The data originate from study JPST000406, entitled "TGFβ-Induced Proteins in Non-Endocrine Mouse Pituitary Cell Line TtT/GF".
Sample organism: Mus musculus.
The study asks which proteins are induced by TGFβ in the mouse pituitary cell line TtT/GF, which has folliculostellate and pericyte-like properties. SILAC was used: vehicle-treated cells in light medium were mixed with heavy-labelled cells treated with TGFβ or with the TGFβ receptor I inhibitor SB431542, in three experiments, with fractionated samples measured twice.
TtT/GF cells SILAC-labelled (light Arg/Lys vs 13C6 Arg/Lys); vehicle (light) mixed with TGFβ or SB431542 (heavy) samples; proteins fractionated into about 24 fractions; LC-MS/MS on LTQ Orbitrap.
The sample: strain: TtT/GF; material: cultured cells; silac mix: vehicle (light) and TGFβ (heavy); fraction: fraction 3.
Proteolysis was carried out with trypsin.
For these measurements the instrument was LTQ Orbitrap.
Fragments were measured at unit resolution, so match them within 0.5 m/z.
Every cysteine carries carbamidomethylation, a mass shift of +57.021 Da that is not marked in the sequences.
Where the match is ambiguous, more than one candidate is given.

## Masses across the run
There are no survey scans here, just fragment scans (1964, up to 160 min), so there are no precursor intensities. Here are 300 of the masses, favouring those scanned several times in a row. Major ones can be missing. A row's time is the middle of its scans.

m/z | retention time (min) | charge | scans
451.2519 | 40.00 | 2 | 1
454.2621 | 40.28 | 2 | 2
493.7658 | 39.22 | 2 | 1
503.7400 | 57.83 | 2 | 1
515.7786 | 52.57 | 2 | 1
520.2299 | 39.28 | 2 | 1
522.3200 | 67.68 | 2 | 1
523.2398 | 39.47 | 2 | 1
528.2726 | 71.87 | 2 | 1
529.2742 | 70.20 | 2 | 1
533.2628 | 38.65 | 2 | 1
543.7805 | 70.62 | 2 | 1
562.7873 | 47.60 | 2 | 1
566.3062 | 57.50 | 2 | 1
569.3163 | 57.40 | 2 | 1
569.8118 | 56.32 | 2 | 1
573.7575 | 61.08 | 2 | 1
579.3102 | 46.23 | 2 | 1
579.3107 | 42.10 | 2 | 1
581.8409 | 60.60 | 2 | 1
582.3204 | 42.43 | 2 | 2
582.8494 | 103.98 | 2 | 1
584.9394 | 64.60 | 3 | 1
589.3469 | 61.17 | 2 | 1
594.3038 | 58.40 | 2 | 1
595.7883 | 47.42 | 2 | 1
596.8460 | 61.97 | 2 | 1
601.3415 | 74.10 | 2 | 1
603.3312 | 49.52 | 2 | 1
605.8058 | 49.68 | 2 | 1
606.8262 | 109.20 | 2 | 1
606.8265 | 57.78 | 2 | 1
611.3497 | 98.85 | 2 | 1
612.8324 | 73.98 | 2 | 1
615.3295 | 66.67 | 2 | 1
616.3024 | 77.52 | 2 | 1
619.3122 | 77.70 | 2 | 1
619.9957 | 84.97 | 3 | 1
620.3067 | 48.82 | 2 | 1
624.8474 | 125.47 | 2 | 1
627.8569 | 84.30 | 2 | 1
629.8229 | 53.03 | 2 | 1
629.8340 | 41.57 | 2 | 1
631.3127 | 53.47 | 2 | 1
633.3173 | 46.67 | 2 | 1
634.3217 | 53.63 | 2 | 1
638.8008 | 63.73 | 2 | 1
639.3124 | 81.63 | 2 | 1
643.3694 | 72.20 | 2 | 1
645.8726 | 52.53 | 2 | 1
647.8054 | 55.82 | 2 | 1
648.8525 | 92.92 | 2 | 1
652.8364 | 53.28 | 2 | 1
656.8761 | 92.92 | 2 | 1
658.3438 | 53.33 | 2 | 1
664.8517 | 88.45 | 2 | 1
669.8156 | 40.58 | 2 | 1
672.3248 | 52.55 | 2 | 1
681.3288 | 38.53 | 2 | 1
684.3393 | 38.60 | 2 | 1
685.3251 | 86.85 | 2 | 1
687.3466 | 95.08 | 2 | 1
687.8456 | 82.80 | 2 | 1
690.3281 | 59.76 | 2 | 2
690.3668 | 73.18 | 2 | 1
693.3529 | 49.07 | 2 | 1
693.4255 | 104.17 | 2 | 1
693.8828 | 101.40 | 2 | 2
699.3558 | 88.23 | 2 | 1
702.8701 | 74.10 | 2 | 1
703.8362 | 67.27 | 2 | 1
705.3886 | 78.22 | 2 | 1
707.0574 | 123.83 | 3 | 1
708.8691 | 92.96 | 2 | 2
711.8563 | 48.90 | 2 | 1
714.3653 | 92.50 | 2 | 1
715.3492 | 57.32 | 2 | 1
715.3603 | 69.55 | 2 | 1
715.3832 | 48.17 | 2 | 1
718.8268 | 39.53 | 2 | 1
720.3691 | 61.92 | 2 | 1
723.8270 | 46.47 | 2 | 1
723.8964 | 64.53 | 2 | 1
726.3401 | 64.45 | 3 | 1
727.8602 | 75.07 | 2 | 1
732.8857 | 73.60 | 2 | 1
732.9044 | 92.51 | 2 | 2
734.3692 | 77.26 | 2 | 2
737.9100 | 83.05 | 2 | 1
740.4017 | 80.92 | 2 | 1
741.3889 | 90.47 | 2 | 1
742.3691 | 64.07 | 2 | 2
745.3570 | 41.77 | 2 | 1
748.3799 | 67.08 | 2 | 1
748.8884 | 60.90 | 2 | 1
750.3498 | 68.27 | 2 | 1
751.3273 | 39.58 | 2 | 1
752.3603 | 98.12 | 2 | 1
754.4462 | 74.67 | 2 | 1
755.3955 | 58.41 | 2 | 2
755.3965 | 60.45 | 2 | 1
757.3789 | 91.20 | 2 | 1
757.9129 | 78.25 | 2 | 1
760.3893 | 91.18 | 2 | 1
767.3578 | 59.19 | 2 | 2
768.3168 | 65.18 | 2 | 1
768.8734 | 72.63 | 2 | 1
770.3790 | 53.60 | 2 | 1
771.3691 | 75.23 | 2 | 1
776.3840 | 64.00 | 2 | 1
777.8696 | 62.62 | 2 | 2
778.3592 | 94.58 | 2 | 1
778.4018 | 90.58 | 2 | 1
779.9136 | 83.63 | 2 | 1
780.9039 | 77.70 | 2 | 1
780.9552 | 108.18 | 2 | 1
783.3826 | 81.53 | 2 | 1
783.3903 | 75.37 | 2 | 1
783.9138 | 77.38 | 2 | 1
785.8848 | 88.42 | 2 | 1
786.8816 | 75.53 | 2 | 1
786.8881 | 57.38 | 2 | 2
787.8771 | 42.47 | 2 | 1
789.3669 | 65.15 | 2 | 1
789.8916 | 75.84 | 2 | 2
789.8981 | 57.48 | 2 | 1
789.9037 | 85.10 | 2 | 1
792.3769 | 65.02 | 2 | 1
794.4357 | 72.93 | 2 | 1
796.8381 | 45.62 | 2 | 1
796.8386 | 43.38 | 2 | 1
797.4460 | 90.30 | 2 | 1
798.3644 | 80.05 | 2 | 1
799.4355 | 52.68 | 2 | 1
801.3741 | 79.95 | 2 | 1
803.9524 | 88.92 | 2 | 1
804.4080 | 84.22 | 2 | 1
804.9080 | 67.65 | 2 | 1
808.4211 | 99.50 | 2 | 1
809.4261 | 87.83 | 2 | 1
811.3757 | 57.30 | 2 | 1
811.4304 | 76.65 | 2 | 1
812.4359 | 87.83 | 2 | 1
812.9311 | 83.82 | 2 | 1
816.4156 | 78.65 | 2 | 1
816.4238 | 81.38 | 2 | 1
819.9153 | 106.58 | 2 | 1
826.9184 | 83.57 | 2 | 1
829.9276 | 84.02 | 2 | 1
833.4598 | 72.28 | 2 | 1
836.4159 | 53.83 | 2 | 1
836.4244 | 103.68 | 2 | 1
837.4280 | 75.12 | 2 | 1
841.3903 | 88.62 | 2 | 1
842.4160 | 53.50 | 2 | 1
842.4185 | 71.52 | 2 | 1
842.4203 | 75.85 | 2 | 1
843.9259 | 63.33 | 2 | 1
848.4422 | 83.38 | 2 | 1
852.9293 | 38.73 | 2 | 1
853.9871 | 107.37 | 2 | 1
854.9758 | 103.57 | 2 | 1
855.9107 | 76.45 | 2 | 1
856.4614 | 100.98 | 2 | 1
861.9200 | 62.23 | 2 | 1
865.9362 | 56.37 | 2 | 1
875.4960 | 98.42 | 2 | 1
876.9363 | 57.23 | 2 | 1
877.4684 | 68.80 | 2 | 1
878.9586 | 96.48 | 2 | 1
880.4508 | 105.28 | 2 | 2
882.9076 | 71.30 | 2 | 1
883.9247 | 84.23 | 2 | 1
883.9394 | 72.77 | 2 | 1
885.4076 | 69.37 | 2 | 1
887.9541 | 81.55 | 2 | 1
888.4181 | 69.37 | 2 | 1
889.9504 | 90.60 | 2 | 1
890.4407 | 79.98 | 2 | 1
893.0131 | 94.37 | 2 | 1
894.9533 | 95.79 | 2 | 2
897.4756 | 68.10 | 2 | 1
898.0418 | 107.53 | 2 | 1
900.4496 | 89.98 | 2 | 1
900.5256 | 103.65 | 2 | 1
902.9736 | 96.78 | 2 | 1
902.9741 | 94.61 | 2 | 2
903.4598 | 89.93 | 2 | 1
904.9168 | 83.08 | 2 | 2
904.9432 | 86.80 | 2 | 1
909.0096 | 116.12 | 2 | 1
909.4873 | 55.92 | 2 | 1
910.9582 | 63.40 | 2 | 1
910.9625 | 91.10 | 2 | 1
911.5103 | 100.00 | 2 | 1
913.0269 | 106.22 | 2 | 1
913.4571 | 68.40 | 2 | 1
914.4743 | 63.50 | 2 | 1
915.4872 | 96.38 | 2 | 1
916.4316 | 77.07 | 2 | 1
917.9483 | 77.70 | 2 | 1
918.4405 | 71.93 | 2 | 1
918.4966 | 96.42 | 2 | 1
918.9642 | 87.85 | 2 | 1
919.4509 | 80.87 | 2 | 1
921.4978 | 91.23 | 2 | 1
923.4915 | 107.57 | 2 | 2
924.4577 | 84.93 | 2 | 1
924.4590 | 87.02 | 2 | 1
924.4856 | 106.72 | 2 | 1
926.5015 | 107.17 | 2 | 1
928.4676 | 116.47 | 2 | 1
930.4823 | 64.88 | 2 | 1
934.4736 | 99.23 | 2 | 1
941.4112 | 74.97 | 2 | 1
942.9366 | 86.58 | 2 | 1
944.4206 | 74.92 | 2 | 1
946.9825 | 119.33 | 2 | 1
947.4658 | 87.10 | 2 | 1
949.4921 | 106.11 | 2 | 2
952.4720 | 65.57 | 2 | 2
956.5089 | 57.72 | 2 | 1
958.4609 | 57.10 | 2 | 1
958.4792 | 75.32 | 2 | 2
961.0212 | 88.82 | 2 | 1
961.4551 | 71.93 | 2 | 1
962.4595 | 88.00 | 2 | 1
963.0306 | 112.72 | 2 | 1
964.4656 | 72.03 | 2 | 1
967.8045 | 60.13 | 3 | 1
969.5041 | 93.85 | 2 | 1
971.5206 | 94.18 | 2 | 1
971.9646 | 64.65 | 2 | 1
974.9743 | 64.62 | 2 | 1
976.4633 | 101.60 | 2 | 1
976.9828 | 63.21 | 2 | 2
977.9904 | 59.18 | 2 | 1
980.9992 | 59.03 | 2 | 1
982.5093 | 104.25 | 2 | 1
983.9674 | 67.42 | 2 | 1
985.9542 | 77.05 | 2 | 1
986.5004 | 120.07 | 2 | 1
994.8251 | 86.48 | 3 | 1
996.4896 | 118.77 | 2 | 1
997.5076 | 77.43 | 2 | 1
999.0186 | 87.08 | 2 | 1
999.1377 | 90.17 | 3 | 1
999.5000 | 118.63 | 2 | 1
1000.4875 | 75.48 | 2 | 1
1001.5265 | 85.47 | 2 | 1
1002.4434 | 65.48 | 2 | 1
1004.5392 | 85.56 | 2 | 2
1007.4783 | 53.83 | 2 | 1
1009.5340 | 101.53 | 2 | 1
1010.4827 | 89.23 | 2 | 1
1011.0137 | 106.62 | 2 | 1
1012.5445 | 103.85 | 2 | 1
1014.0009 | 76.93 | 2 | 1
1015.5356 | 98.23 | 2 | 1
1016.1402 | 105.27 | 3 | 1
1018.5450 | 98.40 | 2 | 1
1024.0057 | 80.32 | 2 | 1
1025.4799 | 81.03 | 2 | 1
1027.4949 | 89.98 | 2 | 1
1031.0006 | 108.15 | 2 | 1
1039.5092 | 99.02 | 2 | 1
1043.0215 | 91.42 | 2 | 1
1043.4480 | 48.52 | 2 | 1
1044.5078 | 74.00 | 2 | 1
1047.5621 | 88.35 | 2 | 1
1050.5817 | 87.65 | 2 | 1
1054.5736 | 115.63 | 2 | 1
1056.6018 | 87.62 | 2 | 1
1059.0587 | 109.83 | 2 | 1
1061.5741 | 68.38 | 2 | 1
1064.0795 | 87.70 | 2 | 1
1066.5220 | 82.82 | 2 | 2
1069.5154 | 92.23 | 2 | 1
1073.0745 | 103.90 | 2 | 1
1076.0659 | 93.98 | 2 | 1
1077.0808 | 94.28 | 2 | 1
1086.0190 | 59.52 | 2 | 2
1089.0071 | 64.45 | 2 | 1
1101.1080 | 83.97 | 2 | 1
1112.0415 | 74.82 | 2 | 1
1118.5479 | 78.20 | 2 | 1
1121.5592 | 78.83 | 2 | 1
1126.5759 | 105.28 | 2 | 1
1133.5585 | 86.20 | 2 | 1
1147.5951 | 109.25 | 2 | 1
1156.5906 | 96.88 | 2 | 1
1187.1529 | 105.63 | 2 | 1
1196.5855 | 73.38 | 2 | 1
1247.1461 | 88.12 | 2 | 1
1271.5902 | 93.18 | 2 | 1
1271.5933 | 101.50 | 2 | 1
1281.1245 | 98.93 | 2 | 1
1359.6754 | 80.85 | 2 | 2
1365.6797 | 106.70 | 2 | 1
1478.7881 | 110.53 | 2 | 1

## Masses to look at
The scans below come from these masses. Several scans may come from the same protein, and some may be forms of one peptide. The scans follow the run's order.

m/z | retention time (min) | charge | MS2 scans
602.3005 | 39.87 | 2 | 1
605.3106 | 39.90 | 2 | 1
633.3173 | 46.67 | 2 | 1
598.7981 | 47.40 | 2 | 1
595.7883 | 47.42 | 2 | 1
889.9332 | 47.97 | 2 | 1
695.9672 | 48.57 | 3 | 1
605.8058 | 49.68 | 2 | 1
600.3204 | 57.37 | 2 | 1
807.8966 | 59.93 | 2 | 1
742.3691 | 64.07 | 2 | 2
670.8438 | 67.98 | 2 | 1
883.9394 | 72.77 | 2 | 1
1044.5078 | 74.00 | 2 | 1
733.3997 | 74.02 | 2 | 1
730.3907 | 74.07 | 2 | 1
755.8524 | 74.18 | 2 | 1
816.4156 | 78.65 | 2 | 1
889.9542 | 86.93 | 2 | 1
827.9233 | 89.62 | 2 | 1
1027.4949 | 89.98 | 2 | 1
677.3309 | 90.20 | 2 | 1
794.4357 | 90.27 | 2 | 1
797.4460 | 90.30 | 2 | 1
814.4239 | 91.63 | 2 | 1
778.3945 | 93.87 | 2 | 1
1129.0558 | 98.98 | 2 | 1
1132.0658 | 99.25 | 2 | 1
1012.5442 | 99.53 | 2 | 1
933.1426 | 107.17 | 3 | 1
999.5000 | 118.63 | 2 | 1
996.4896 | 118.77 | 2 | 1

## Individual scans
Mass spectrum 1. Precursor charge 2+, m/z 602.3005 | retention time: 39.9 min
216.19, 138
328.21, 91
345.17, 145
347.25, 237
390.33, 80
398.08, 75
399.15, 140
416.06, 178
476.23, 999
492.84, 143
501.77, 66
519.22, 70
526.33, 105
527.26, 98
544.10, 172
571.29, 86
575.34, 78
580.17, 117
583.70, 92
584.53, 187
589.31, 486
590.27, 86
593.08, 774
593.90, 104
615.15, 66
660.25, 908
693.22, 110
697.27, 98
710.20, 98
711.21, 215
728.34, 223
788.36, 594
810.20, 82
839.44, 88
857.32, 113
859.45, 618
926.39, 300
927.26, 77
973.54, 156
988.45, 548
Possible identities:
#1 TNEAQAIETAR (confidence 0.99)
Explained peaks:
- y3, 347.25
- y4, 476.23
- y5, 589.31
- y6, 660.25
- y7, 788.36
- y8, 859.45
- y9, 988.45
- b2, 216.19
- b3, 345.17
- b4, 416.06
- b5, 544.10
- b6, 615.15
- b7, 728.34
- b8, 857.32
- y5-H2O, 571.29
- b3-NH3, 328.21
- b4-H2O, 398.08
- b4-NH3, 399.15
- b5-H2O, 526.33
- b7-H2O, 710.20
- b7-NH3, 711.21
- b8-H2O, 839.44
- precursor-H2O(2+), 593.08
- y5 iso1, 590.27

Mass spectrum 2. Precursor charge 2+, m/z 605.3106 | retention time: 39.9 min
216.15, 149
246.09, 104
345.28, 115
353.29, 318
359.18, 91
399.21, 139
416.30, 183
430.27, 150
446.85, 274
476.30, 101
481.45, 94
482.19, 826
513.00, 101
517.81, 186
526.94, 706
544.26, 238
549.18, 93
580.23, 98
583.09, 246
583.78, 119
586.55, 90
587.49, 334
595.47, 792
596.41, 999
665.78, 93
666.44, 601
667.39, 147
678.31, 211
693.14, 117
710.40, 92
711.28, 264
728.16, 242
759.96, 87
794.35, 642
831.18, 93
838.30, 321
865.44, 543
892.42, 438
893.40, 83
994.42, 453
Relative to scan 1, this peptide measures about 6.02 Da heavier. Shared peaks include scan 1's b2, b3, b4 and b5. Moved by the same mass: that scan's y3 to 353.29, y4 to 482.19, y5 to 595.47, y6 to 666.44, y7 to 794.35.
Possible identities:
#1 TNEAQAIETAR[Label:13C(6)] (confidence 0.99)
Explained peaks:
- y3, 353.29
- y4, 482.19
- y5, 595.47
- y6, 666.44
- y7, 794.35
- y8, 865.44
- y9, 994.42
- b2, 216.15
- b3, 345.28
- b4, 416.30
- b5, 544.26
- b4-NH3, 399.21
- b7-H2O, 710.40
- b7-NH3, 711.28
- precursor-H2O(2+), 596.41
- y6 iso1, 667.39

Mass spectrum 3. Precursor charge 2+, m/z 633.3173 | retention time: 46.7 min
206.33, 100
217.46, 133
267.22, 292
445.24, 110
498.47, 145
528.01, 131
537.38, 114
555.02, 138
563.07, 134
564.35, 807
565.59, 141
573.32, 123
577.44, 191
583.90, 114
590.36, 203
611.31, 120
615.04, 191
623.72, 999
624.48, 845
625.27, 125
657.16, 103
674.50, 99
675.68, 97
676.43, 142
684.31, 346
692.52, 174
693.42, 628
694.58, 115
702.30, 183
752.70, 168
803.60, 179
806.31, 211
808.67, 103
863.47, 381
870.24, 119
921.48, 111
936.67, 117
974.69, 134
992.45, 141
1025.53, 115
Possible identities:
#1 SSVEGLEPAENK[Label:13C(6)] (confidence 0.99)
Explained peaks:
- y2, 267.22
- y5, 564.35
- y6, 693.42
- y7, 806.31
- y8, 863.47
- y9, 992.45
- b6, 573.32
- b7, 702.30
- b7-H2O, 684.31
- y6 iso1, 694.58

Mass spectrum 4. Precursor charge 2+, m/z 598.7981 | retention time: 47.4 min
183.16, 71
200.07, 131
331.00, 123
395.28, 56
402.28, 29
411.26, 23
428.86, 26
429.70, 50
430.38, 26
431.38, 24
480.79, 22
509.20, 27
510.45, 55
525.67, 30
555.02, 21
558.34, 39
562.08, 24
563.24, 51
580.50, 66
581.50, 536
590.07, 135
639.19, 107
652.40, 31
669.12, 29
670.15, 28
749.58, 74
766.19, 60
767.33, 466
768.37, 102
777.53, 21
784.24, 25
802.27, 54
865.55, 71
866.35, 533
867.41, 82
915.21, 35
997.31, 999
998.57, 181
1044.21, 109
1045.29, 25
Possible identities:
#1 AQMVQEDLEK[Label:13C(6)] (confidence 0.99)
Explained peaks:
- y3, 395.28
- y4, 510.45
- y5, 639.19
- y6, 767.33
- y7, 866.35
- y8, 997.31
- y9(2+), 563.24
- b2, 200.07
- b3, 331.00
- b5, 558.34
- b7, 802.27
- b8, 915.21
- b9, 1044.21
- b2-NH3, 183.16
- b6-H2O, 669.12
- b7-H2O, 784.24
- a4, 402.28
- y6 iso1, 768.37
- y7 iso1, 867.41
- b9 iso1, 1045.29

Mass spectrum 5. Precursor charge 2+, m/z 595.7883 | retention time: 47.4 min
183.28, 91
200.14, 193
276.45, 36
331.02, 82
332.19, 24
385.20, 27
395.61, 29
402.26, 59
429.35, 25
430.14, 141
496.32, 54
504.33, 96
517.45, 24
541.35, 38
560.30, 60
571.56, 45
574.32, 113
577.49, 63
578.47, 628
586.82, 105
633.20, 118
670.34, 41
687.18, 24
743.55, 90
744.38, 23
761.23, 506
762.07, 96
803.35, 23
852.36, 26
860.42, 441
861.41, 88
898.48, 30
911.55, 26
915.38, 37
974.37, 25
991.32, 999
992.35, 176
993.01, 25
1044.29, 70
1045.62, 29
Relative to scan 4, the neutral mass is about 6.02 Da lighter. The peaks in common include scan 4's b2, b3, b8 and b9. Moved by the same mass: that scan's y4 to 504.33, y5 to 633.20, y6 to 761.23, y7 to 860.42, y8 to 991.32.
Possible identities:
#1 AQMVQEDLEK (confidence 0.99)
Explained peaks:
- y4, 504.33
- y5, 633.20
- y6, 761.23
- y7, 860.42
- y8, 991.32
- y8(2+), 496.32
- y9(2+), 560.30
- b2, 200.14
- b3, 331.02
- b4, 430.14
- b6, 687.18
- b8, 915.38
- b9, 1044.29
- y8-NH3, 974.37
- b5-NH3, 541.35
- b6-NH3, 670.34
- b8-NH3, 898.48
- a4, 402.26
- precursor-H2O(2+), 586.82
- y6 iso1, 762.07
- y7 iso1, 861.41
- y8 iso1, 992.35

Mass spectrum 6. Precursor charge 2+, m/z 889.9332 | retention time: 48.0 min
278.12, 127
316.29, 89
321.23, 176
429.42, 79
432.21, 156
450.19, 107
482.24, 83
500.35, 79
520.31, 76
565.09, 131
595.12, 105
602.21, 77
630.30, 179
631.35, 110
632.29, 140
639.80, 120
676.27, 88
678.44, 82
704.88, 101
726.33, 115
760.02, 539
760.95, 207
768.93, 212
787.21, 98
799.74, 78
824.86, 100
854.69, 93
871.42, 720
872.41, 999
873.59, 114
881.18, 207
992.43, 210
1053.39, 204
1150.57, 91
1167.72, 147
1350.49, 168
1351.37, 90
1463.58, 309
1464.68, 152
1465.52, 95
Possible identities:
#1 IEQLQNHENEDIYK[Label:13C(6)] (confidence 0.99)
Explained peaks:
- y2, 316.29
- y3, 429.42
- y6, 787.21
- y8, 1053.39
- y11(2+), 704.88
- y12(2+), 768.93
- b6, 726.33
- b7(2+), 432.21
- b8, 992.43
- b11, 1350.49
- b12, 1463.58
- y12-H2O(2+), 760.02
- b5-NH3, 595.12
- precursor-H2O(2+), 881.18
- b11 iso1, 1351.37
- b12 iso1, 1464.68

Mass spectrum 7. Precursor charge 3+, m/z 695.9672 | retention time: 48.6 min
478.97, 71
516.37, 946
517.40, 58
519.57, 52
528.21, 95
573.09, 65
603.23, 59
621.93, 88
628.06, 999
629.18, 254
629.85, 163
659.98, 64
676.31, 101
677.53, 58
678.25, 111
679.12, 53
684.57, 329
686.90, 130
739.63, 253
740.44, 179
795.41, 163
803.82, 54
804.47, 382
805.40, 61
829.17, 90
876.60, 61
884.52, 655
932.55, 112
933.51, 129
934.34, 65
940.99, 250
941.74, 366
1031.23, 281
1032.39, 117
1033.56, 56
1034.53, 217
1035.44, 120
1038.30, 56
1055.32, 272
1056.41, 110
Possible identities:
#1 GFNCESK[Label:13C(6)]PEPEETCFDK[Label:13C(6)] (confidence 0.99)
Explained peaks:
- y5, 676.31
- y8, 1031.23
- y8(2+), 516.37
- y12(2+), 739.63
- y13(2+), 804.47
- y14(2+), 884.52
- y15(2+), 941.74
- y15(3+), 628.06
- b4, 478.97
- b7, 829.17
- b9, 1055.32
- b9(2+), 528.21
- y13-H2O(2+), 795.41
- b9-NH3, 1038.30
- y8 iso1, 1032.39
- b9 iso1, 1056.41

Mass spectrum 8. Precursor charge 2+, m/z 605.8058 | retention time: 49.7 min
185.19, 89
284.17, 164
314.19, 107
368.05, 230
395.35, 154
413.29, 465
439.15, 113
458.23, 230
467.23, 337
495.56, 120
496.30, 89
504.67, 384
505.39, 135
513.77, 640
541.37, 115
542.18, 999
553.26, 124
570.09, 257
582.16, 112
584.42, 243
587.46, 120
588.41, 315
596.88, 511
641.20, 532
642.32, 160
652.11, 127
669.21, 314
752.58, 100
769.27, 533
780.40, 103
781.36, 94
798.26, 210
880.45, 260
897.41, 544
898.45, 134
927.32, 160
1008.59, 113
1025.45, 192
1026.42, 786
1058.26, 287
Possible identities:
#1 ALEQQVEEMK[Label:13C(6)] (confidence 0.99)
Explained peaks:
- y2, 284.17
- y3, 413.29
- y4, 542.18
- y5, 641.20
- y6, 769.27
- y7, 897.41
- y8, 1026.42
- y8(2+), 513.77
- b3, 314.19
- b5, 570.09
- b6, 669.21
- b7, 798.26
- b8, 927.32
- b9, 1058.26
- precursor-H2O(2+), 596.88
- y5 iso1, 642.32
- y7 iso1, 898.45

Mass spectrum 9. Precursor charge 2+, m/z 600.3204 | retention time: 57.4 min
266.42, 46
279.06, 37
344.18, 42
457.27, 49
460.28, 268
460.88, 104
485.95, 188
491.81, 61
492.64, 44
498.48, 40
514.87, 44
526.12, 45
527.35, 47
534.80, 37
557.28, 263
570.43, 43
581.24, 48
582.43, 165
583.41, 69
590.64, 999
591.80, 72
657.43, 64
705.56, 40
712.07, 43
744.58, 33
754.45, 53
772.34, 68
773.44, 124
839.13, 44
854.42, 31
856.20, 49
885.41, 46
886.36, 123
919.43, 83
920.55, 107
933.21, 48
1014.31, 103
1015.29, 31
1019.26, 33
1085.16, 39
Possible identities:
#1 ALELDSNLYR[Label:13C(6)] (confidence 0.90)
Explained peaks:
- y2, 344.18
- y3, 457.27
- y6, 773.44
- y7, 886.36
- b8, 856.20
- b9, 1019.26

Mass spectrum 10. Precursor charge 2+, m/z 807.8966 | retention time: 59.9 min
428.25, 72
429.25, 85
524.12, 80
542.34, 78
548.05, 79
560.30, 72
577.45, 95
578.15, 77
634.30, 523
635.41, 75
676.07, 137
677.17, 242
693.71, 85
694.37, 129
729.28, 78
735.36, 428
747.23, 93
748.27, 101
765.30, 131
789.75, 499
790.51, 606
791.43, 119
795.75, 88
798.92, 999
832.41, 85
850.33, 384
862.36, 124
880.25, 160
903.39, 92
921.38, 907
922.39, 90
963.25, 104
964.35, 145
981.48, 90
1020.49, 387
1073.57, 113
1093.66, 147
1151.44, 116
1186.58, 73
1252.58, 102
Possible identities:
#1 QSFTMVADTPENLR[Label:13C(6)] (confidence 0.99)
Explained peaks:
- y5, 634.30
- y6, 735.36
- y7, 850.33
- y8, 921.38
- y9, 1020.49
- y10, 1151.44
- y11, 1252.58
- b6, 694.37
- b7, 765.30
- b8, 880.25
- b9, 981.48
- y7-H2O, 832.41
- y8-H2O, 903.39
- b5-NH3, 578.15
- b6-NH3, 677.17
- b7-H2O, 747.23
- b7-NH3, 748.27
- b8-H2O, 862.36
- b9-NH3, 964.35
- precursor-H2O(2+), 798.92
- y5 iso1, 635.41
- y8 iso1, 922.39

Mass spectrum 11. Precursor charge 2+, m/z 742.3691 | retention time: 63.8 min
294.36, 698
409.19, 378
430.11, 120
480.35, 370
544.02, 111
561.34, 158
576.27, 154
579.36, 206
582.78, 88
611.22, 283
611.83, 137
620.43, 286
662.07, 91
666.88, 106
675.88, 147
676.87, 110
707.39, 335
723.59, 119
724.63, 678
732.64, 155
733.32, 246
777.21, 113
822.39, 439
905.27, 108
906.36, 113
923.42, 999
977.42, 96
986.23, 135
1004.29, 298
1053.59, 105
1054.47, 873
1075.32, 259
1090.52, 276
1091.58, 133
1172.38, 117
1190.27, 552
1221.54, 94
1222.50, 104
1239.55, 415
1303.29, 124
Possible identities:
#1 MLGQMTDQVADLR[Label:13C(6)] (confidence 0.99)
Explained peaks:
- y2, 294.36
- y3, 409.19
- y4, 480.35
- y5, 579.36
- y6, 707.39
- y7, 822.39
- y8, 923.42
- y9, 1054.47
- y11, 1239.55
- y11(2+), 620.43
- b4, 430.11
- b6, 662.07
- b7, 777.21
- b8, 905.27
- b9, 1004.29
- b10, 1075.32
- b11, 1190.27
- y8-NH3, 906.36
- y11-H2O, 1221.54
- y11-NH3, 1222.50
- b5-NH3, 544.02
- b11-H2O, 1172.38
- b5 or y5-H2O, 561.34
- precursor-H2O(2+), 733.32

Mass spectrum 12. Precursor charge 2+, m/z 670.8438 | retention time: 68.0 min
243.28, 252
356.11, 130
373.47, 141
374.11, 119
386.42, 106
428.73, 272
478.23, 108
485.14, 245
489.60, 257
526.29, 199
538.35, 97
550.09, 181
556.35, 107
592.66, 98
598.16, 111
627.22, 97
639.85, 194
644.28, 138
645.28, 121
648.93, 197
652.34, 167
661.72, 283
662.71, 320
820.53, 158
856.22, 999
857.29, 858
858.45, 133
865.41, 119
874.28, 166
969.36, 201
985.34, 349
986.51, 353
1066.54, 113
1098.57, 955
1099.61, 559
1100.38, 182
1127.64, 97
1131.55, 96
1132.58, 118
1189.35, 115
Possible identities:
#1 LEIEPEWAYGK[Label:13C(6)] (confidence 0.99)
Explained peaks:
- y7, 856.22
- y7(2+), 428.73
- y8, 985.34
- y9, 1098.57
- b2, 243.28
- b3, 356.11
- b4, 485.14
- b9, 1131.55
- precursor-H2O(2+), 661.72
- precursor-NH3(2+), 662.71
- y9 iso1, 1099.61

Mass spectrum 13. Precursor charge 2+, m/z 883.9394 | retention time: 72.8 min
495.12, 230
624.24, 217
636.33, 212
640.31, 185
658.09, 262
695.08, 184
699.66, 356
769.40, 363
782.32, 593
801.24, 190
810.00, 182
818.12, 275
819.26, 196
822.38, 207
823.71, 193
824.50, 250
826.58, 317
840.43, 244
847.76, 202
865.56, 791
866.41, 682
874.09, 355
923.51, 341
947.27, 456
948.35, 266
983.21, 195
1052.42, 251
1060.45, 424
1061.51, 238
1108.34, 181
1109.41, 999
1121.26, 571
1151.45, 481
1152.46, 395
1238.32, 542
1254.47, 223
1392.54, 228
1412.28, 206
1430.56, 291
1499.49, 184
Possible identities:
#1 ASLGSLEGEVEAEASSPK[Label:13C(6)] (confidence 0.99)
Explained peaks:
- y5, 495.12
- y6, 624.24
- y7, 695.08
- y8, 824.50
- y9, 923.51
- y10, 1052.42
- y11, 1109.41
- y12, 1238.32
- b7, 658.09
- b15, 1430.56
- b7-H2O, 640.31
- b13-H2O, 1254.47
- b16-H2O, 1499.49

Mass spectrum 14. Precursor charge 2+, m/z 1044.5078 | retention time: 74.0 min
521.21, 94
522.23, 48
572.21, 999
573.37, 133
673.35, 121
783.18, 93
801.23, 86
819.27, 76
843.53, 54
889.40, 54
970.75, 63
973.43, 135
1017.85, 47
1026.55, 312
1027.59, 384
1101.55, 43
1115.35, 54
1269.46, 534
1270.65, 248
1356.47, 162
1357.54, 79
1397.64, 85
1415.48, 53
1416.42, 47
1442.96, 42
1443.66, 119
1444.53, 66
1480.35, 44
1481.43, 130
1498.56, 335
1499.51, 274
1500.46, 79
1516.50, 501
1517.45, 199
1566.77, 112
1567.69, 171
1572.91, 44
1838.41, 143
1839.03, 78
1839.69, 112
Possible identities:
#1 EWSLESSPAQNWTPPQPK[Label:13C(6)] (confidence 0.99)
Explained peaks:
- y5, 572.21
- y6, 673.35
- y8, 973.43
- y9, 1101.55
- y11, 1269.46
- y12, 1356.47
- y13, 1443.66
- y15(2+), 843.53
- b7, 819.27
- b10, 1115.35
- b12, 1415.48
- b13, 1516.50
- b16, 1838.41
- y17-H2O(2+), 970.75
- b7-H2O, 801.23
- b12-H2O, 1397.64
- b13-H2O, 1498.56
- y5 iso1, 573.37
- y11 iso1, 1270.65
- y12 iso1, 1357.54
- b12 iso1, 1416.42
- y13 iso1, 1444.53
- b13 iso1, 1517.45

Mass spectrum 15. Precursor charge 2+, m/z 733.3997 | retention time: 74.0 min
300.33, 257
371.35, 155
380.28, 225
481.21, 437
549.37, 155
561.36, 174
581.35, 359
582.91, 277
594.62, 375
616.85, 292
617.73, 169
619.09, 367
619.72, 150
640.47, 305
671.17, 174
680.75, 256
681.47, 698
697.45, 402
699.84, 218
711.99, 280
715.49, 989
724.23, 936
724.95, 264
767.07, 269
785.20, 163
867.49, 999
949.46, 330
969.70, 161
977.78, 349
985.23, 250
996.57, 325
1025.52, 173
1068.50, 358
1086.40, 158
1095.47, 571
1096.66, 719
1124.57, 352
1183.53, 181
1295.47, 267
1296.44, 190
Possible identities:
#1 EVIQEWSLTNIK[Label:13C(6)] (confidence 0.99)
Explained peaks:
- y3, 380.28
- y4, 481.21
- y6, 681.47
- y7, 867.49
- y8, 996.57
- y9, 1124.57
- b5-H2O, 581.35
- b9-H2O, 1068.50
- b10-NH3, 1183.53
- precursor-H2O(2+), 724.23

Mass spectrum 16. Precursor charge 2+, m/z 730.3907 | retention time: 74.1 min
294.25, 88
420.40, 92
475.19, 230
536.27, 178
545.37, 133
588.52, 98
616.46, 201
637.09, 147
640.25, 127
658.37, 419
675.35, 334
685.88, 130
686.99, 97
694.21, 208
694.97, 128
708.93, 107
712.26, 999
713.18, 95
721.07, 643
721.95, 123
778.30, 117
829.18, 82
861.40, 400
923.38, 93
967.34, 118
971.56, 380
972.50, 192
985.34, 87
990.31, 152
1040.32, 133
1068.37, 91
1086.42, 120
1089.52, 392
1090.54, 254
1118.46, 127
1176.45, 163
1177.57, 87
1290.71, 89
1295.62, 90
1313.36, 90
Compared with scan 15, the neutral mass is about 6.02 Da lighter. Moved by the same mass: scan 15's y4 to 475.19, y6 to 675.35, y7 to 861.40, y8 to 990.31, y9 to 1118.46.
Possible identities:
#1 EVIQEWSLTNIK (confidence 0.99)
Explained peaks:
- y4, 475.19
- y6, 675.35
- y7, 861.40
- y8, 990.31
- y9, 1118.46
- y10(2+), 616.46
- b8, 985.34
- b9, 1086.42
- b8-H2O, 967.34
- b9-H2O, 1068.37
- b11-H2O, 1295.62
- precursor-H2O(2+), 721.07

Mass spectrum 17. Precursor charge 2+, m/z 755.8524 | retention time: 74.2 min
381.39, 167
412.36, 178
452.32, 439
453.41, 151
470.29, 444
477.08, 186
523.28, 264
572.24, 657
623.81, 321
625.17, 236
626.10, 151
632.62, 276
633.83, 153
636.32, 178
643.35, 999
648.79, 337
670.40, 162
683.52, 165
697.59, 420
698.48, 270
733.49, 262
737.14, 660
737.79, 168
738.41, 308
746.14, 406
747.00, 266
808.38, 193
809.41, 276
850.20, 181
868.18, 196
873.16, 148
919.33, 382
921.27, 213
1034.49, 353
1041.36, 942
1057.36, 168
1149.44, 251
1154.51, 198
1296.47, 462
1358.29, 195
Possible identities:
#1 ITFDDYIACCVK[Label:13C(6)] (confidence 0.99)
Explained peaks:
- y3, 412.36
- y4, 572.24
- y5, 643.35
- y7, 919.33
- y8, 1034.49
- y9, 1149.44
- y10, 1296.47
- y10(2+), 648.79
- b4, 477.08
- b7, 868.18
- b11, 1358.29
- y5-H2O, 625.17
- b7-H2O, 850.20
- b8-H2O, 921.27

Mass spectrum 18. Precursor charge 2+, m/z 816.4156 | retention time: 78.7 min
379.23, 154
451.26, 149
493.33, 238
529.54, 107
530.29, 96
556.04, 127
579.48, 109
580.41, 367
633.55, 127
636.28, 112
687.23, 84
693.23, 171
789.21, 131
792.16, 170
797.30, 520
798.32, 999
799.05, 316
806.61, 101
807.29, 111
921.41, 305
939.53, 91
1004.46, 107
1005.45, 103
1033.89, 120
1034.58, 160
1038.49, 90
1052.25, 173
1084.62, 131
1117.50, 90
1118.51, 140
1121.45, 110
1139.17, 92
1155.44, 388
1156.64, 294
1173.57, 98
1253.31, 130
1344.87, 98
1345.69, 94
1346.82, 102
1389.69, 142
Possible identities:
#1 EISFAYEVLSNPEK[Label:13C(6)] (confidence 0.99)
Explained peaks:
- y3, 379.23
- y4, 493.33
- y5, 580.41
- y7, 792.16
- y8, 921.41
- y9, 1084.62
- y10, 1155.44
- y12, 1389.69
- b8, 939.53
- b9, 1052.25
- b9-H2O, 1034.58
- b10-H2O, 1121.45
- y6 or b6-H2O, 693.23
- precursor-H2O(2+), 807.29

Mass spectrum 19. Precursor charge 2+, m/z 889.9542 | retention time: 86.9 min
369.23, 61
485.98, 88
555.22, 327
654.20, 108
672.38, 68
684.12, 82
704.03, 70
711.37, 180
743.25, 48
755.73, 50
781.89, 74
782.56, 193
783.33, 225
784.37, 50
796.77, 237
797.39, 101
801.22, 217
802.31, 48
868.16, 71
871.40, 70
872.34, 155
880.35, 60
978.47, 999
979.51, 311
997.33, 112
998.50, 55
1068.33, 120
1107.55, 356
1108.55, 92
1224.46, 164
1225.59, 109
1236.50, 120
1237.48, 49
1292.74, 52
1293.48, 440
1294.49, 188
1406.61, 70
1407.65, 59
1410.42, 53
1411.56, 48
Possible identities:
#1 VSWLGEEPVAGVWSEK[Label:13C(6)] (confidence 0.99)
Explained peaks:
- y3, 369.23
- y4, 555.22
- y6, 711.37
- y7, 782.56
- y9, 978.47
- y10, 1107.55
- y11, 1236.50
- y12, 1293.48
- y13, 1406.61
- y13(2+), 704.03
- y14(2+), 796.77
- b4, 485.98
- b6, 672.38
- b7, 801.22
- b9, 997.33
- b10, 1068.33
- b12, 1224.46
- b13, 1410.42
- b7-H2O, 783.33
- b8-H2O, 880.35
- y5 or b6-H2O, 654.20
- b7-H2O iso1, 784.37
- b7 iso1, 802.31
- y9 iso1, 979.51
- b9 iso1, 998.50
- y10 iso1, 1108.55
- b12 iso1, 1225.59
- y11 iso1, 1237.48
- y12 iso1, 1294.49
- y13 iso1, 1407.65
- b13 iso1, 1411.56

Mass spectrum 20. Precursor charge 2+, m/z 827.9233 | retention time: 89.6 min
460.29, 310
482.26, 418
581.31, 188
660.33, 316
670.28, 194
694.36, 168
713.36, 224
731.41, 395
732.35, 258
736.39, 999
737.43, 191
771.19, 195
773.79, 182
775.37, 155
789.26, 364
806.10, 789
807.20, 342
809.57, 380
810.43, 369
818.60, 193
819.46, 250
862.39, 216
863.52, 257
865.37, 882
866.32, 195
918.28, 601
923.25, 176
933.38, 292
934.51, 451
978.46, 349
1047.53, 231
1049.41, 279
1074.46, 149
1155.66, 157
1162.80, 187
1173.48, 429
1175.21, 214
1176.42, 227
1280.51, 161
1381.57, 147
Possible identities:
#1 CITDTLQELVNQSK[Label:13C(6)] (confidence 0.80)
Explained peaks:
- y4, 482.26
- y5, 581.31
- y6, 694.36
- y11, 1280.51
- y12, 1381.57
- b9, 1074.46
- b10, 1173.48
- y9-NH3, 1047.53
- b10-H2O, 1155.66
- a8 or y8-H2O, 933.38

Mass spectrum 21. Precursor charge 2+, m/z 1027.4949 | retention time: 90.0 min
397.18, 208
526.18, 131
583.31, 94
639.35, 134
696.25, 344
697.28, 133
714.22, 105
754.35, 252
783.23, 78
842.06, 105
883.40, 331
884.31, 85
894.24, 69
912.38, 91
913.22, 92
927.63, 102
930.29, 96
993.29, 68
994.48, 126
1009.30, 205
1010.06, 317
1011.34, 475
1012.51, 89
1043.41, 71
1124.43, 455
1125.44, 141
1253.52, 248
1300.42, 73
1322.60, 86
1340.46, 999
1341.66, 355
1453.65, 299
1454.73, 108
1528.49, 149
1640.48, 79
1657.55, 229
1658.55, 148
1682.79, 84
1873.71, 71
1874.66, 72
Possible identities:
#1 ELETQISELQEDLESER[Label:13C(6)] (confidence 0.99)
Explained peaks:
- y3, 397.18
- y4, 526.18
- y5, 639.35
- y6, 754.35
- y7, 883.40
- y8, 1011.34
- y9, 1124.43
- y10, 1253.52
- y11, 1340.46
- y12, 1453.65
- y14, 1682.79
- y14(2+), 842.06
- b6, 714.22
- b8, 930.29
- b9, 1043.41
- b11, 1300.42
- b13, 1528.49
- b14, 1657.55
- b16, 1873.71
- y8-H2O, 993.29
- y8-NH3, 994.48
- y11-H2O, 1322.60
- b5-H2O, 583.31
- b6-H2O, 696.25
- b7-H2O, 783.23
- b8-H2O, 912.38
- b8-NH3, 913.22
- b14-NH3, 1640.48
- y7 iso1, 884.31
- y8 iso1, 1012.51
- y9 iso1, 1125.44
- y11 iso1, 1341.66
- y12 iso1, 1454.73
- b14 iso1, 1658.55
- b16 iso1, 1874.66

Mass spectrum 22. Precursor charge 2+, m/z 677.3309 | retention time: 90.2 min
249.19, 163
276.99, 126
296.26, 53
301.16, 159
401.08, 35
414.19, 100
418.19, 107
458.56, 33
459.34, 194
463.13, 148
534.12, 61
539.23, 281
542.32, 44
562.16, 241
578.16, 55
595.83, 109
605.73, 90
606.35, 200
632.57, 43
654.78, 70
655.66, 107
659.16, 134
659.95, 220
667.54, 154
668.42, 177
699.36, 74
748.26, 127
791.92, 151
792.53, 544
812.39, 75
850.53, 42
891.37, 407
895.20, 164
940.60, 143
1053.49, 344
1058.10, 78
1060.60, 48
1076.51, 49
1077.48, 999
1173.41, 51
Possible identities:
#1 LYWVDAFYDR[Label:13C(6)] (confidence 0.99)
Explained peaks:
- y2, 296.26
- y3, 459.34
- y4, 606.35
- y6, 792.53
- y7, 891.37
- y8, 1077.48
- y8(2+), 539.23
- b2, 276.99
- b3, 463.13
- b4, 562.16
- b6, 748.26
- b7, 895.20
- b9, 1173.41
- a2, 249.19
- a4, 534.12
- b5-H2O or y5-H2O, 659.16
- precursor-H2O(2+), 668.42

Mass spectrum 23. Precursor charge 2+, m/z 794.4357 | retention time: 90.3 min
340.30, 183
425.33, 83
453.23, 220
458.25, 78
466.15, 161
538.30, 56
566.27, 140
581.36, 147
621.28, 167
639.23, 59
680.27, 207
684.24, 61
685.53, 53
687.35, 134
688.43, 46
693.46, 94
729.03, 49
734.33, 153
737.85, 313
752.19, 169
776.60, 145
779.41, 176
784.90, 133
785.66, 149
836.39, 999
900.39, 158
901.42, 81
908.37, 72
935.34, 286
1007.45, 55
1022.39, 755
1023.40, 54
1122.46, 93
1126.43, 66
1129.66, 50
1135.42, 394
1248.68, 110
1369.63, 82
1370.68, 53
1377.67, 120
Possible identities:
#1 IPELLSVGVVDSMTK (confidence 0.99)
Explained peaks:
- y4, 466.15
- y5, 581.36
- y6, 680.27
- y7, 779.41
- y8, 836.39
- y9, 935.34
- y10, 1022.39
- y11, 1135.42
- y12, 1248.68
- y13, 1377.67
- y14(2+), 737.85
- b3, 340.30
- b4, 453.23
- b5, 566.27
- b7, 752.19
- b9, 908.37
- b10, 1007.45
- b11, 1122.46
- y14-H2O(2+), 729.03
- b7-H2O, 734.33
- a4, 425.33
- a5, 538.30
- precursor-H2O(2+), 785.66
- y10 iso1, 1023.40

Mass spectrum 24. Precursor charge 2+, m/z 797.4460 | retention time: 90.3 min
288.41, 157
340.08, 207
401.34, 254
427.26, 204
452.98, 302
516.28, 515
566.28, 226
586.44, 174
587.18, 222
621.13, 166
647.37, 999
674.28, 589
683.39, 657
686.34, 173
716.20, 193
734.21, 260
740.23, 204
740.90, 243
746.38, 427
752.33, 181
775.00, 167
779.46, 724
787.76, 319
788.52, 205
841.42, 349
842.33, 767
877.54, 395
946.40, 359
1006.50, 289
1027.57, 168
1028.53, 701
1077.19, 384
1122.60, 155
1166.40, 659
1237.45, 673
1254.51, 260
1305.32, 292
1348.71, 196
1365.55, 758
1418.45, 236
Compared with scan 23, the neutral mass is about 6.02 Da heavier. The peaks in common include scan 23's b3, b4, b5, b7 and b11. Moved by the same mass: that scan's y5 to 587.18, y6 to 686.34, y8 to 842.33, y10 to 1028.53, y12 to 1254.51.
Possible identities:
#1 IPELLSVGVVDSMTK[Label:13C(6)] (confidence 0.99)
Explained peaks:
- y5, 587.18
- y6, 686.34
- y8, 842.33
- y10, 1028.53
- y12, 1254.51
- y14(2+), 740.90
- b3, 340.08
- b4, 452.98
- b5, 566.28
- b7, 752.33
- b11, 1122.60
- b7-H2O, 734.21

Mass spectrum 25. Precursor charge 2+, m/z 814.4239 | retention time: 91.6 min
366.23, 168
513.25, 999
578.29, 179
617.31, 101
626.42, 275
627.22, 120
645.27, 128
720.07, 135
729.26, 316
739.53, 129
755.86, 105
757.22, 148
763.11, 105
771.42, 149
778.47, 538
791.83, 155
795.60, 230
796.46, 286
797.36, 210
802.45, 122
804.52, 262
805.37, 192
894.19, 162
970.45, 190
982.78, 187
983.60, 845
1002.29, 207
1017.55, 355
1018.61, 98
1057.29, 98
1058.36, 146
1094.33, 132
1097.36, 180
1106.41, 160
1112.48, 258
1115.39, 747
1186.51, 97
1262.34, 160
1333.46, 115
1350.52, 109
Possible identities:
#1 AVTDEEPFLIFANR[Label:13C(6)] (confidence 0.99)
Explained peaks:
- y3, 366.23
- y4, 513.25
- y5, 626.42
- y6, 739.53
- y8, 983.60
- y9, 1112.48
- y12(2+), 729.26
- b6, 645.27
- b9, 1002.29
- b10, 1115.39
- b12, 1333.46
- b10-H2O, 1097.36
- a6, 617.31

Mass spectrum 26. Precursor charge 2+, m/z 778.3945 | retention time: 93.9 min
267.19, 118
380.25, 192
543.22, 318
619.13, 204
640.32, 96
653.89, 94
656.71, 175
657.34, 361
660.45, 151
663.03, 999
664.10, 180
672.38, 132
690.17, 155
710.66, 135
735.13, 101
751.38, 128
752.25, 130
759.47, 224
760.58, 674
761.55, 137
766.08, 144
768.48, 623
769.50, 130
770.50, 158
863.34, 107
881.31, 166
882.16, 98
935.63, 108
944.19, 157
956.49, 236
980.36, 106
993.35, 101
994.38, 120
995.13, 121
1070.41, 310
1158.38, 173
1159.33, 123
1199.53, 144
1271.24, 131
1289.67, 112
Possible identities:
#1 ENLENWLNYLNK[Label:13C(6)] (confidence 0.99)
Explained peaks:
- y2, 267.19
- y3, 380.25
- y4, 543.22
- y5, 657.34
- y6, 770.50
- y7, 956.49
- y8, 1070.41
- y9, 1199.53
- b10, 1289.67
- y5-NH3, 640.32
- b7-H2O, 881.31
- b9-H2O, 1158.38
- b7-H2O iso1, 882.16
- b9-H2O iso1, 1159.33

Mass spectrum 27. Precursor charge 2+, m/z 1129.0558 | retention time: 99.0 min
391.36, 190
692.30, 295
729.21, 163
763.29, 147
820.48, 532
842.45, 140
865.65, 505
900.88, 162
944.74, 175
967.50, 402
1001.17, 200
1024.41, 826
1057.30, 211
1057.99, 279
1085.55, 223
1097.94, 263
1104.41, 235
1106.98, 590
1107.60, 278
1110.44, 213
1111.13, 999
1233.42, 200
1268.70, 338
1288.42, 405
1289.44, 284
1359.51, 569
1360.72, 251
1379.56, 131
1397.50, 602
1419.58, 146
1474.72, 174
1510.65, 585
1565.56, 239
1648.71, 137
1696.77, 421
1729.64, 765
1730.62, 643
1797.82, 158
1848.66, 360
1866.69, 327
Possible identities:
#1 LSATSTWLEDEGFGATTVMLK (confidence 0.99)
Explained peaks:
- y3, 391.36
- y6, 692.30
- y7, 763.29
- y8, 820.48
- y9, 967.50
- y10, 1024.41
- y12, 1268.70
- y13, 1397.50
- y14, 1510.65
- y15, 1696.77
- y16, 1797.82
- b10, 1104.41
- b11, 1233.42
- b15, 1565.56
- b18, 1866.69
- y13-H2O, 1379.56
- b7-H2O, 729.21
- b8-H2O, 842.45
- b13-H2O, 1419.58
- b16-H2O, 1648.71
- b18-H2O, 1848.66

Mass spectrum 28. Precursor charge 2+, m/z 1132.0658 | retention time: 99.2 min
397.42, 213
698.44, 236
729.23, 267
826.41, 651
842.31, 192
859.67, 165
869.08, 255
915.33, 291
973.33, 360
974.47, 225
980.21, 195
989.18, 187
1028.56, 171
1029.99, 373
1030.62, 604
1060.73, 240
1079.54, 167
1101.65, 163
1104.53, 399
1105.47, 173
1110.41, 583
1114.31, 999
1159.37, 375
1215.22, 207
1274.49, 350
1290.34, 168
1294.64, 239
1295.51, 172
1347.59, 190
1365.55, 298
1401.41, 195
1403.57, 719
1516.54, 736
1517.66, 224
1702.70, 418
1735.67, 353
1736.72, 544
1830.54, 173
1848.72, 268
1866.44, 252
Relative to scan 27, this peptide measures about 6.02 Da heavier. The peaks in common include scan 27's b10. Shifted by that mass: that scan's y3 to 397.42, y6 to 698.44, y8 to 826.41, y9 to 973.33, y10 to 1030.62.
Possible identities:
#1 LSATSTWLEDEGFGATTVMLK[Label:13C(6)] (confidence 0.99)
Explained peaks:
- y3, 397.42
- y6, 698.44
- y8, 826.41
- y9, 973.33
- y10, 1030.62
- y11, 1159.37
- y12, 1274.49
- y13, 1403.57
- y14, 1516.54
- y15, 1702.70
- b9, 989.18
- b10, 1104.53
- b12, 1290.34
- b7-H2O, 729.23
- b8-H2O, 842.31
- b11-H2O, 1215.22
- b18-H2O, 1848.72
- y9 iso1, 974.47
- b10 iso1, 1105.47
- y14 iso1, 1517.66

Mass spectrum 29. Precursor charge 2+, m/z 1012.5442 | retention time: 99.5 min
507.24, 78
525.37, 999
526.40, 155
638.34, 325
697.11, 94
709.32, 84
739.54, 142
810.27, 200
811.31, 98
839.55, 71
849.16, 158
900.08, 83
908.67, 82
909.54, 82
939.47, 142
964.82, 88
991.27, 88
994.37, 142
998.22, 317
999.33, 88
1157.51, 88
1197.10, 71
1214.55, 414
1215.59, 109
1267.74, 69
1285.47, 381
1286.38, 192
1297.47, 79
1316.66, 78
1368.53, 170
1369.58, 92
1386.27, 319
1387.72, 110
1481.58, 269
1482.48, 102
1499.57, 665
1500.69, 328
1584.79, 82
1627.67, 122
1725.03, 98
Possible identities:
#1 IIGLDQVAGMSETALPGAFK[Label:13C(6)] (confidence 0.99)
Explained peaks:
- y5, 525.37
- y6, 638.34
- y7, 709.32
- y9, 939.47
- y11, 1157.51
- y12, 1214.55
- y13, 1285.47
- y16, 1627.67
- b7, 739.54
- b10, 998.22
- b15, 1499.57
- b18, 1725.03
- y5-H2O, 507.24
- y13-H2O, 1267.74
- b13-H2O, 1297.47
- b14-H2O, 1368.53
- b15-H2O, 1481.58
- a9, 839.55
- y8 or b8, 810.27
- y5 iso1, 526.40
- b10 iso1, 999.33
- y12 iso1, 1215.59
- y13 iso1, 1286.38
- b15-H2O iso1, 1482.48
- b15 iso1, 1500.69

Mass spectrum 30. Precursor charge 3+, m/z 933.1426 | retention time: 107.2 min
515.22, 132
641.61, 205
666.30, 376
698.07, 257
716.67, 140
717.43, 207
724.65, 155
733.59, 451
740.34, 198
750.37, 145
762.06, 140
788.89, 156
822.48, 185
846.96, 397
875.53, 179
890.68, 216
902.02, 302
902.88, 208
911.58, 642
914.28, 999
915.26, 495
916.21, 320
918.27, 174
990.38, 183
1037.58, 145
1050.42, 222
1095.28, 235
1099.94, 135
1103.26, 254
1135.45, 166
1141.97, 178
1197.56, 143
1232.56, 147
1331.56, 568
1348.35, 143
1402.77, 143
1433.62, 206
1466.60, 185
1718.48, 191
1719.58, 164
Possible identities:
#1 NPNAMLVNLEEGLAPTYQDVLYQAK[Label:13C(6)] (confidence 0.90)
Explained peaks:
- y4, 515.22
- y11, 1331.56
- y11(2+), 666.30
- y12, 1402.77
- y20(2+), 1135.45
- b7, 740.34
- b12(2+), 641.61
- b14, 1466.60
- b14(2+), 733.59
- b17(2+), 914.28
- b21(2+), 1141.97
- a11, 1197.56

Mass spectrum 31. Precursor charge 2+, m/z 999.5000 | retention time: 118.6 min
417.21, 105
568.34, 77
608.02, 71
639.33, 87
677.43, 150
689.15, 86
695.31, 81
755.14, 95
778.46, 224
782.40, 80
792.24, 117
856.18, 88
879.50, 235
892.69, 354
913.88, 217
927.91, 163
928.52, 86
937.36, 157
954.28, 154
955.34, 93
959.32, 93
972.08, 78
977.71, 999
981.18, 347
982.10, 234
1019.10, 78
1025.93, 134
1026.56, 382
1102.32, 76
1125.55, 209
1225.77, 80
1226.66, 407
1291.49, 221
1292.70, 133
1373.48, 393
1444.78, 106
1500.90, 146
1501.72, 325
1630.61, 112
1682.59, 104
Possible identities:
#1 NGPVEGAFTVFSDFLTYK[Label:13C(6)] (confidence 0.99)
Explained peaks:
- y3, 417.21
- y5, 677.43
- y6, 792.24
- y7, 879.50
- y8, 1026.56
- y9, 1125.55
- y10, 1226.66
- y11, 1373.48
- y12, 1444.78
- y13, 1501.72
- y14, 1630.61
- y16(2+), 913.88
- b16, 1682.59
- b7-NH3, 608.02
- b8-NH3, 755.14
- b10-H2O, 954.28
- b11-NH3, 1102.32
- b10-H2O iso1, 955.34

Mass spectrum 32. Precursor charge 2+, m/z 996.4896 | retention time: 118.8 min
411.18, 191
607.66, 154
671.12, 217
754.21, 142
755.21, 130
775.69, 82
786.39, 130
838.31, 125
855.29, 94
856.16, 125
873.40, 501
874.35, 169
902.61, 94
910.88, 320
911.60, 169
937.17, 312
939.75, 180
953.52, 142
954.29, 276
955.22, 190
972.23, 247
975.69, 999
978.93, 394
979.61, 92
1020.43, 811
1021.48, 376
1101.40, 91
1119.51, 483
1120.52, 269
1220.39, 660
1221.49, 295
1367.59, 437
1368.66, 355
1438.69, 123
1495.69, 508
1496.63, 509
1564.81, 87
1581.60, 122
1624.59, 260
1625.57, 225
Against scan 31, this peptide measures about 6.02 Da lighter. Shifted by that mass: scan 31's y3 to 411.18, y6 to 786.39, y7 to 873.40, y8 to 1020.43, y9 to 1119.51.
Possible identities:
#1 NGPVEGAFTVFSDFLTYK (confidence 0.99)
Explained peaks:
- y3, 411.18
- y6, 786.39
- y7, 873.40
- y8, 1020.43
- y9, 1119.51
- y10, 1220.39
- y11, 1367.59
- y12, 1438.69
- y13, 1495.69
- y14, 1624.59
- y16(2+), 910.88
- y17(2+), 939.75
- b15, 1581.60
- b8-H2O, 754.21
- b9-H2O, 855.29
- b11-H2O or y9-H2O, 1101.40
- y7 iso1, 874.35
- y8 iso1, 1021.48
- y9 iso1, 1120.52
- y10 iso1, 1221.49
- y11 iso1, 1368.66
- y13 iso1, 1496.63
- y14 iso1, 1625.57

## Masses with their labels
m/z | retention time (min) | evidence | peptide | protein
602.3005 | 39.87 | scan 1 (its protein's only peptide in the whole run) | TNEAQAIETAR | Ube2n (rests on one peptide)
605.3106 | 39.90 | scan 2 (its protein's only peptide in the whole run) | TNEAQAIETAR[Label:13C(6)] | Ube2n (rests on one peptide)
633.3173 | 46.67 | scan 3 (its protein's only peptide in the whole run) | SSVEGLEPAENK[Label:13C(6)] | Srp14 (rests on one peptide)
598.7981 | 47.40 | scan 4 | AQMVQEDLEK[Label:13C(6)] | Msn
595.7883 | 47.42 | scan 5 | AQMVQEDLEK | Msn
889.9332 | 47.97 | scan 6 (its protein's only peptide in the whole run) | IEQLQNHENEDIYK[Label:13C(6)] | Kpna4 (rests on one peptide)
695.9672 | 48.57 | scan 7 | GFNCESK[Label:13C(6)]PEPEETCFDK[Label:13C(6)] | Fn1
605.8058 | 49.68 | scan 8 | ALEQQVEEMK[Label:13C(6)] | Myh9
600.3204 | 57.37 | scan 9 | ALELDSNLYR[Label:13C(6)] | Myh9
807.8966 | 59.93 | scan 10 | QSFTMVADTPENLR[Label:13C(6)] | Lasp1
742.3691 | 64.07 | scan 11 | MLGQMTDQVADLR[Label:13C(6)] | Vcl
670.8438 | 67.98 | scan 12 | LEIEPEWAYGK[Label:13C(6)] | Fkbp3
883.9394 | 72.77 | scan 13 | ASLGSLEGEVEAEASSPK[Label:13C(6)] | Ahnak
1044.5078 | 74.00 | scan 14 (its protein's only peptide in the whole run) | EWSLESSPAQNWTPPQPK[Label:13C(6)] | Arfgap1 (rests on one peptide)
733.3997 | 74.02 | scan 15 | EVIQEWSLTNIK[Label:13C(6)] | Tln1
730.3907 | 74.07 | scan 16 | EVIQEWSLTNIK | Tln1
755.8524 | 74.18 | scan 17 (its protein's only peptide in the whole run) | ITFDDYIACCVK[Label:13C(6)] | Sri (rests on one peptide)
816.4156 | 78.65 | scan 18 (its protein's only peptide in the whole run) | EISFAYEVLSNPEK[Label:13C(6)] | Dnaja2 (rests on one peptide)
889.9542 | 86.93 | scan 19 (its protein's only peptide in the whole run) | VSWLGEEPVAGVWSEK[Label:13C(6)] | Grwd1 (rests on one peptide)
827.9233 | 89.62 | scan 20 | CITDTLQELVNQSK[Label:13C(6)] (uncertain) | Nup155, if the peptide is right
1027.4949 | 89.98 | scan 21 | ELETQISELQEDLESER[Label:13C(6)] | Myh9
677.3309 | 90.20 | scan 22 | LYWVDAFYDR[Label:13C(6)] | Lrp1
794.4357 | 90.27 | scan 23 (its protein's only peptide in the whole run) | IPELLSVGVVDSMTK | Serpinb1a (rests on one peptide)
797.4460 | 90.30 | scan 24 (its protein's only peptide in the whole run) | IPELLSVGVVDSMTK[Label:13C(6)] | Serpinb1a (rests on one peptide)
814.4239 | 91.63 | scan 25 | AVTDEEPFLIFANR[Label:13C(6)] | Lrp1
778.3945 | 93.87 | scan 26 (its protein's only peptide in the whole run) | ENLENWLNYLNK[Label:13C(6)] | Gnl3 (rests on one peptide)
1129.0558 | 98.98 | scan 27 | LSATSTWLEDEGFGATTVMLK | Hyou1
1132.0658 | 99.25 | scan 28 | LSATSTWLEDEGFGATTVMLK[Label:13C(6)] | Hyou1
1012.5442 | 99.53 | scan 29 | IIGLDQVAGMSETALPGAFK[Label:13C(6)] | Myh9
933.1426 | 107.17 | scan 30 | NPNAMLVNLEEGLAPTYQDVLYQAK[Label:13C(6)] | Iqgap1
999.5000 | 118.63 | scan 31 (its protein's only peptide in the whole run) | NGPVEGAFTVFSDFLTYK[Label:13C(6)] | Ctsb (rests on one peptide)
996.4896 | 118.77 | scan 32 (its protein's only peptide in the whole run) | NGPVEGAFTVFSDFLTYK | Ctsb (rests on one peptide)

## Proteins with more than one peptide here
- Scans 8, 9, 21 and 29: 4 peptides of Myosin-9 (Myh9, Q8VDD5). These scans cover residues 618-637, 746-755, 1108-1124 and 1529-1538 of its 1960 residues.
- Scans 22 and 25: 2 peptides of Prolow-density lipoprotein receptor-related protein 1 (Lrp1, Q91ZX7). These scans cover residues 714-723 and 3024-3037 of its 4545 residues.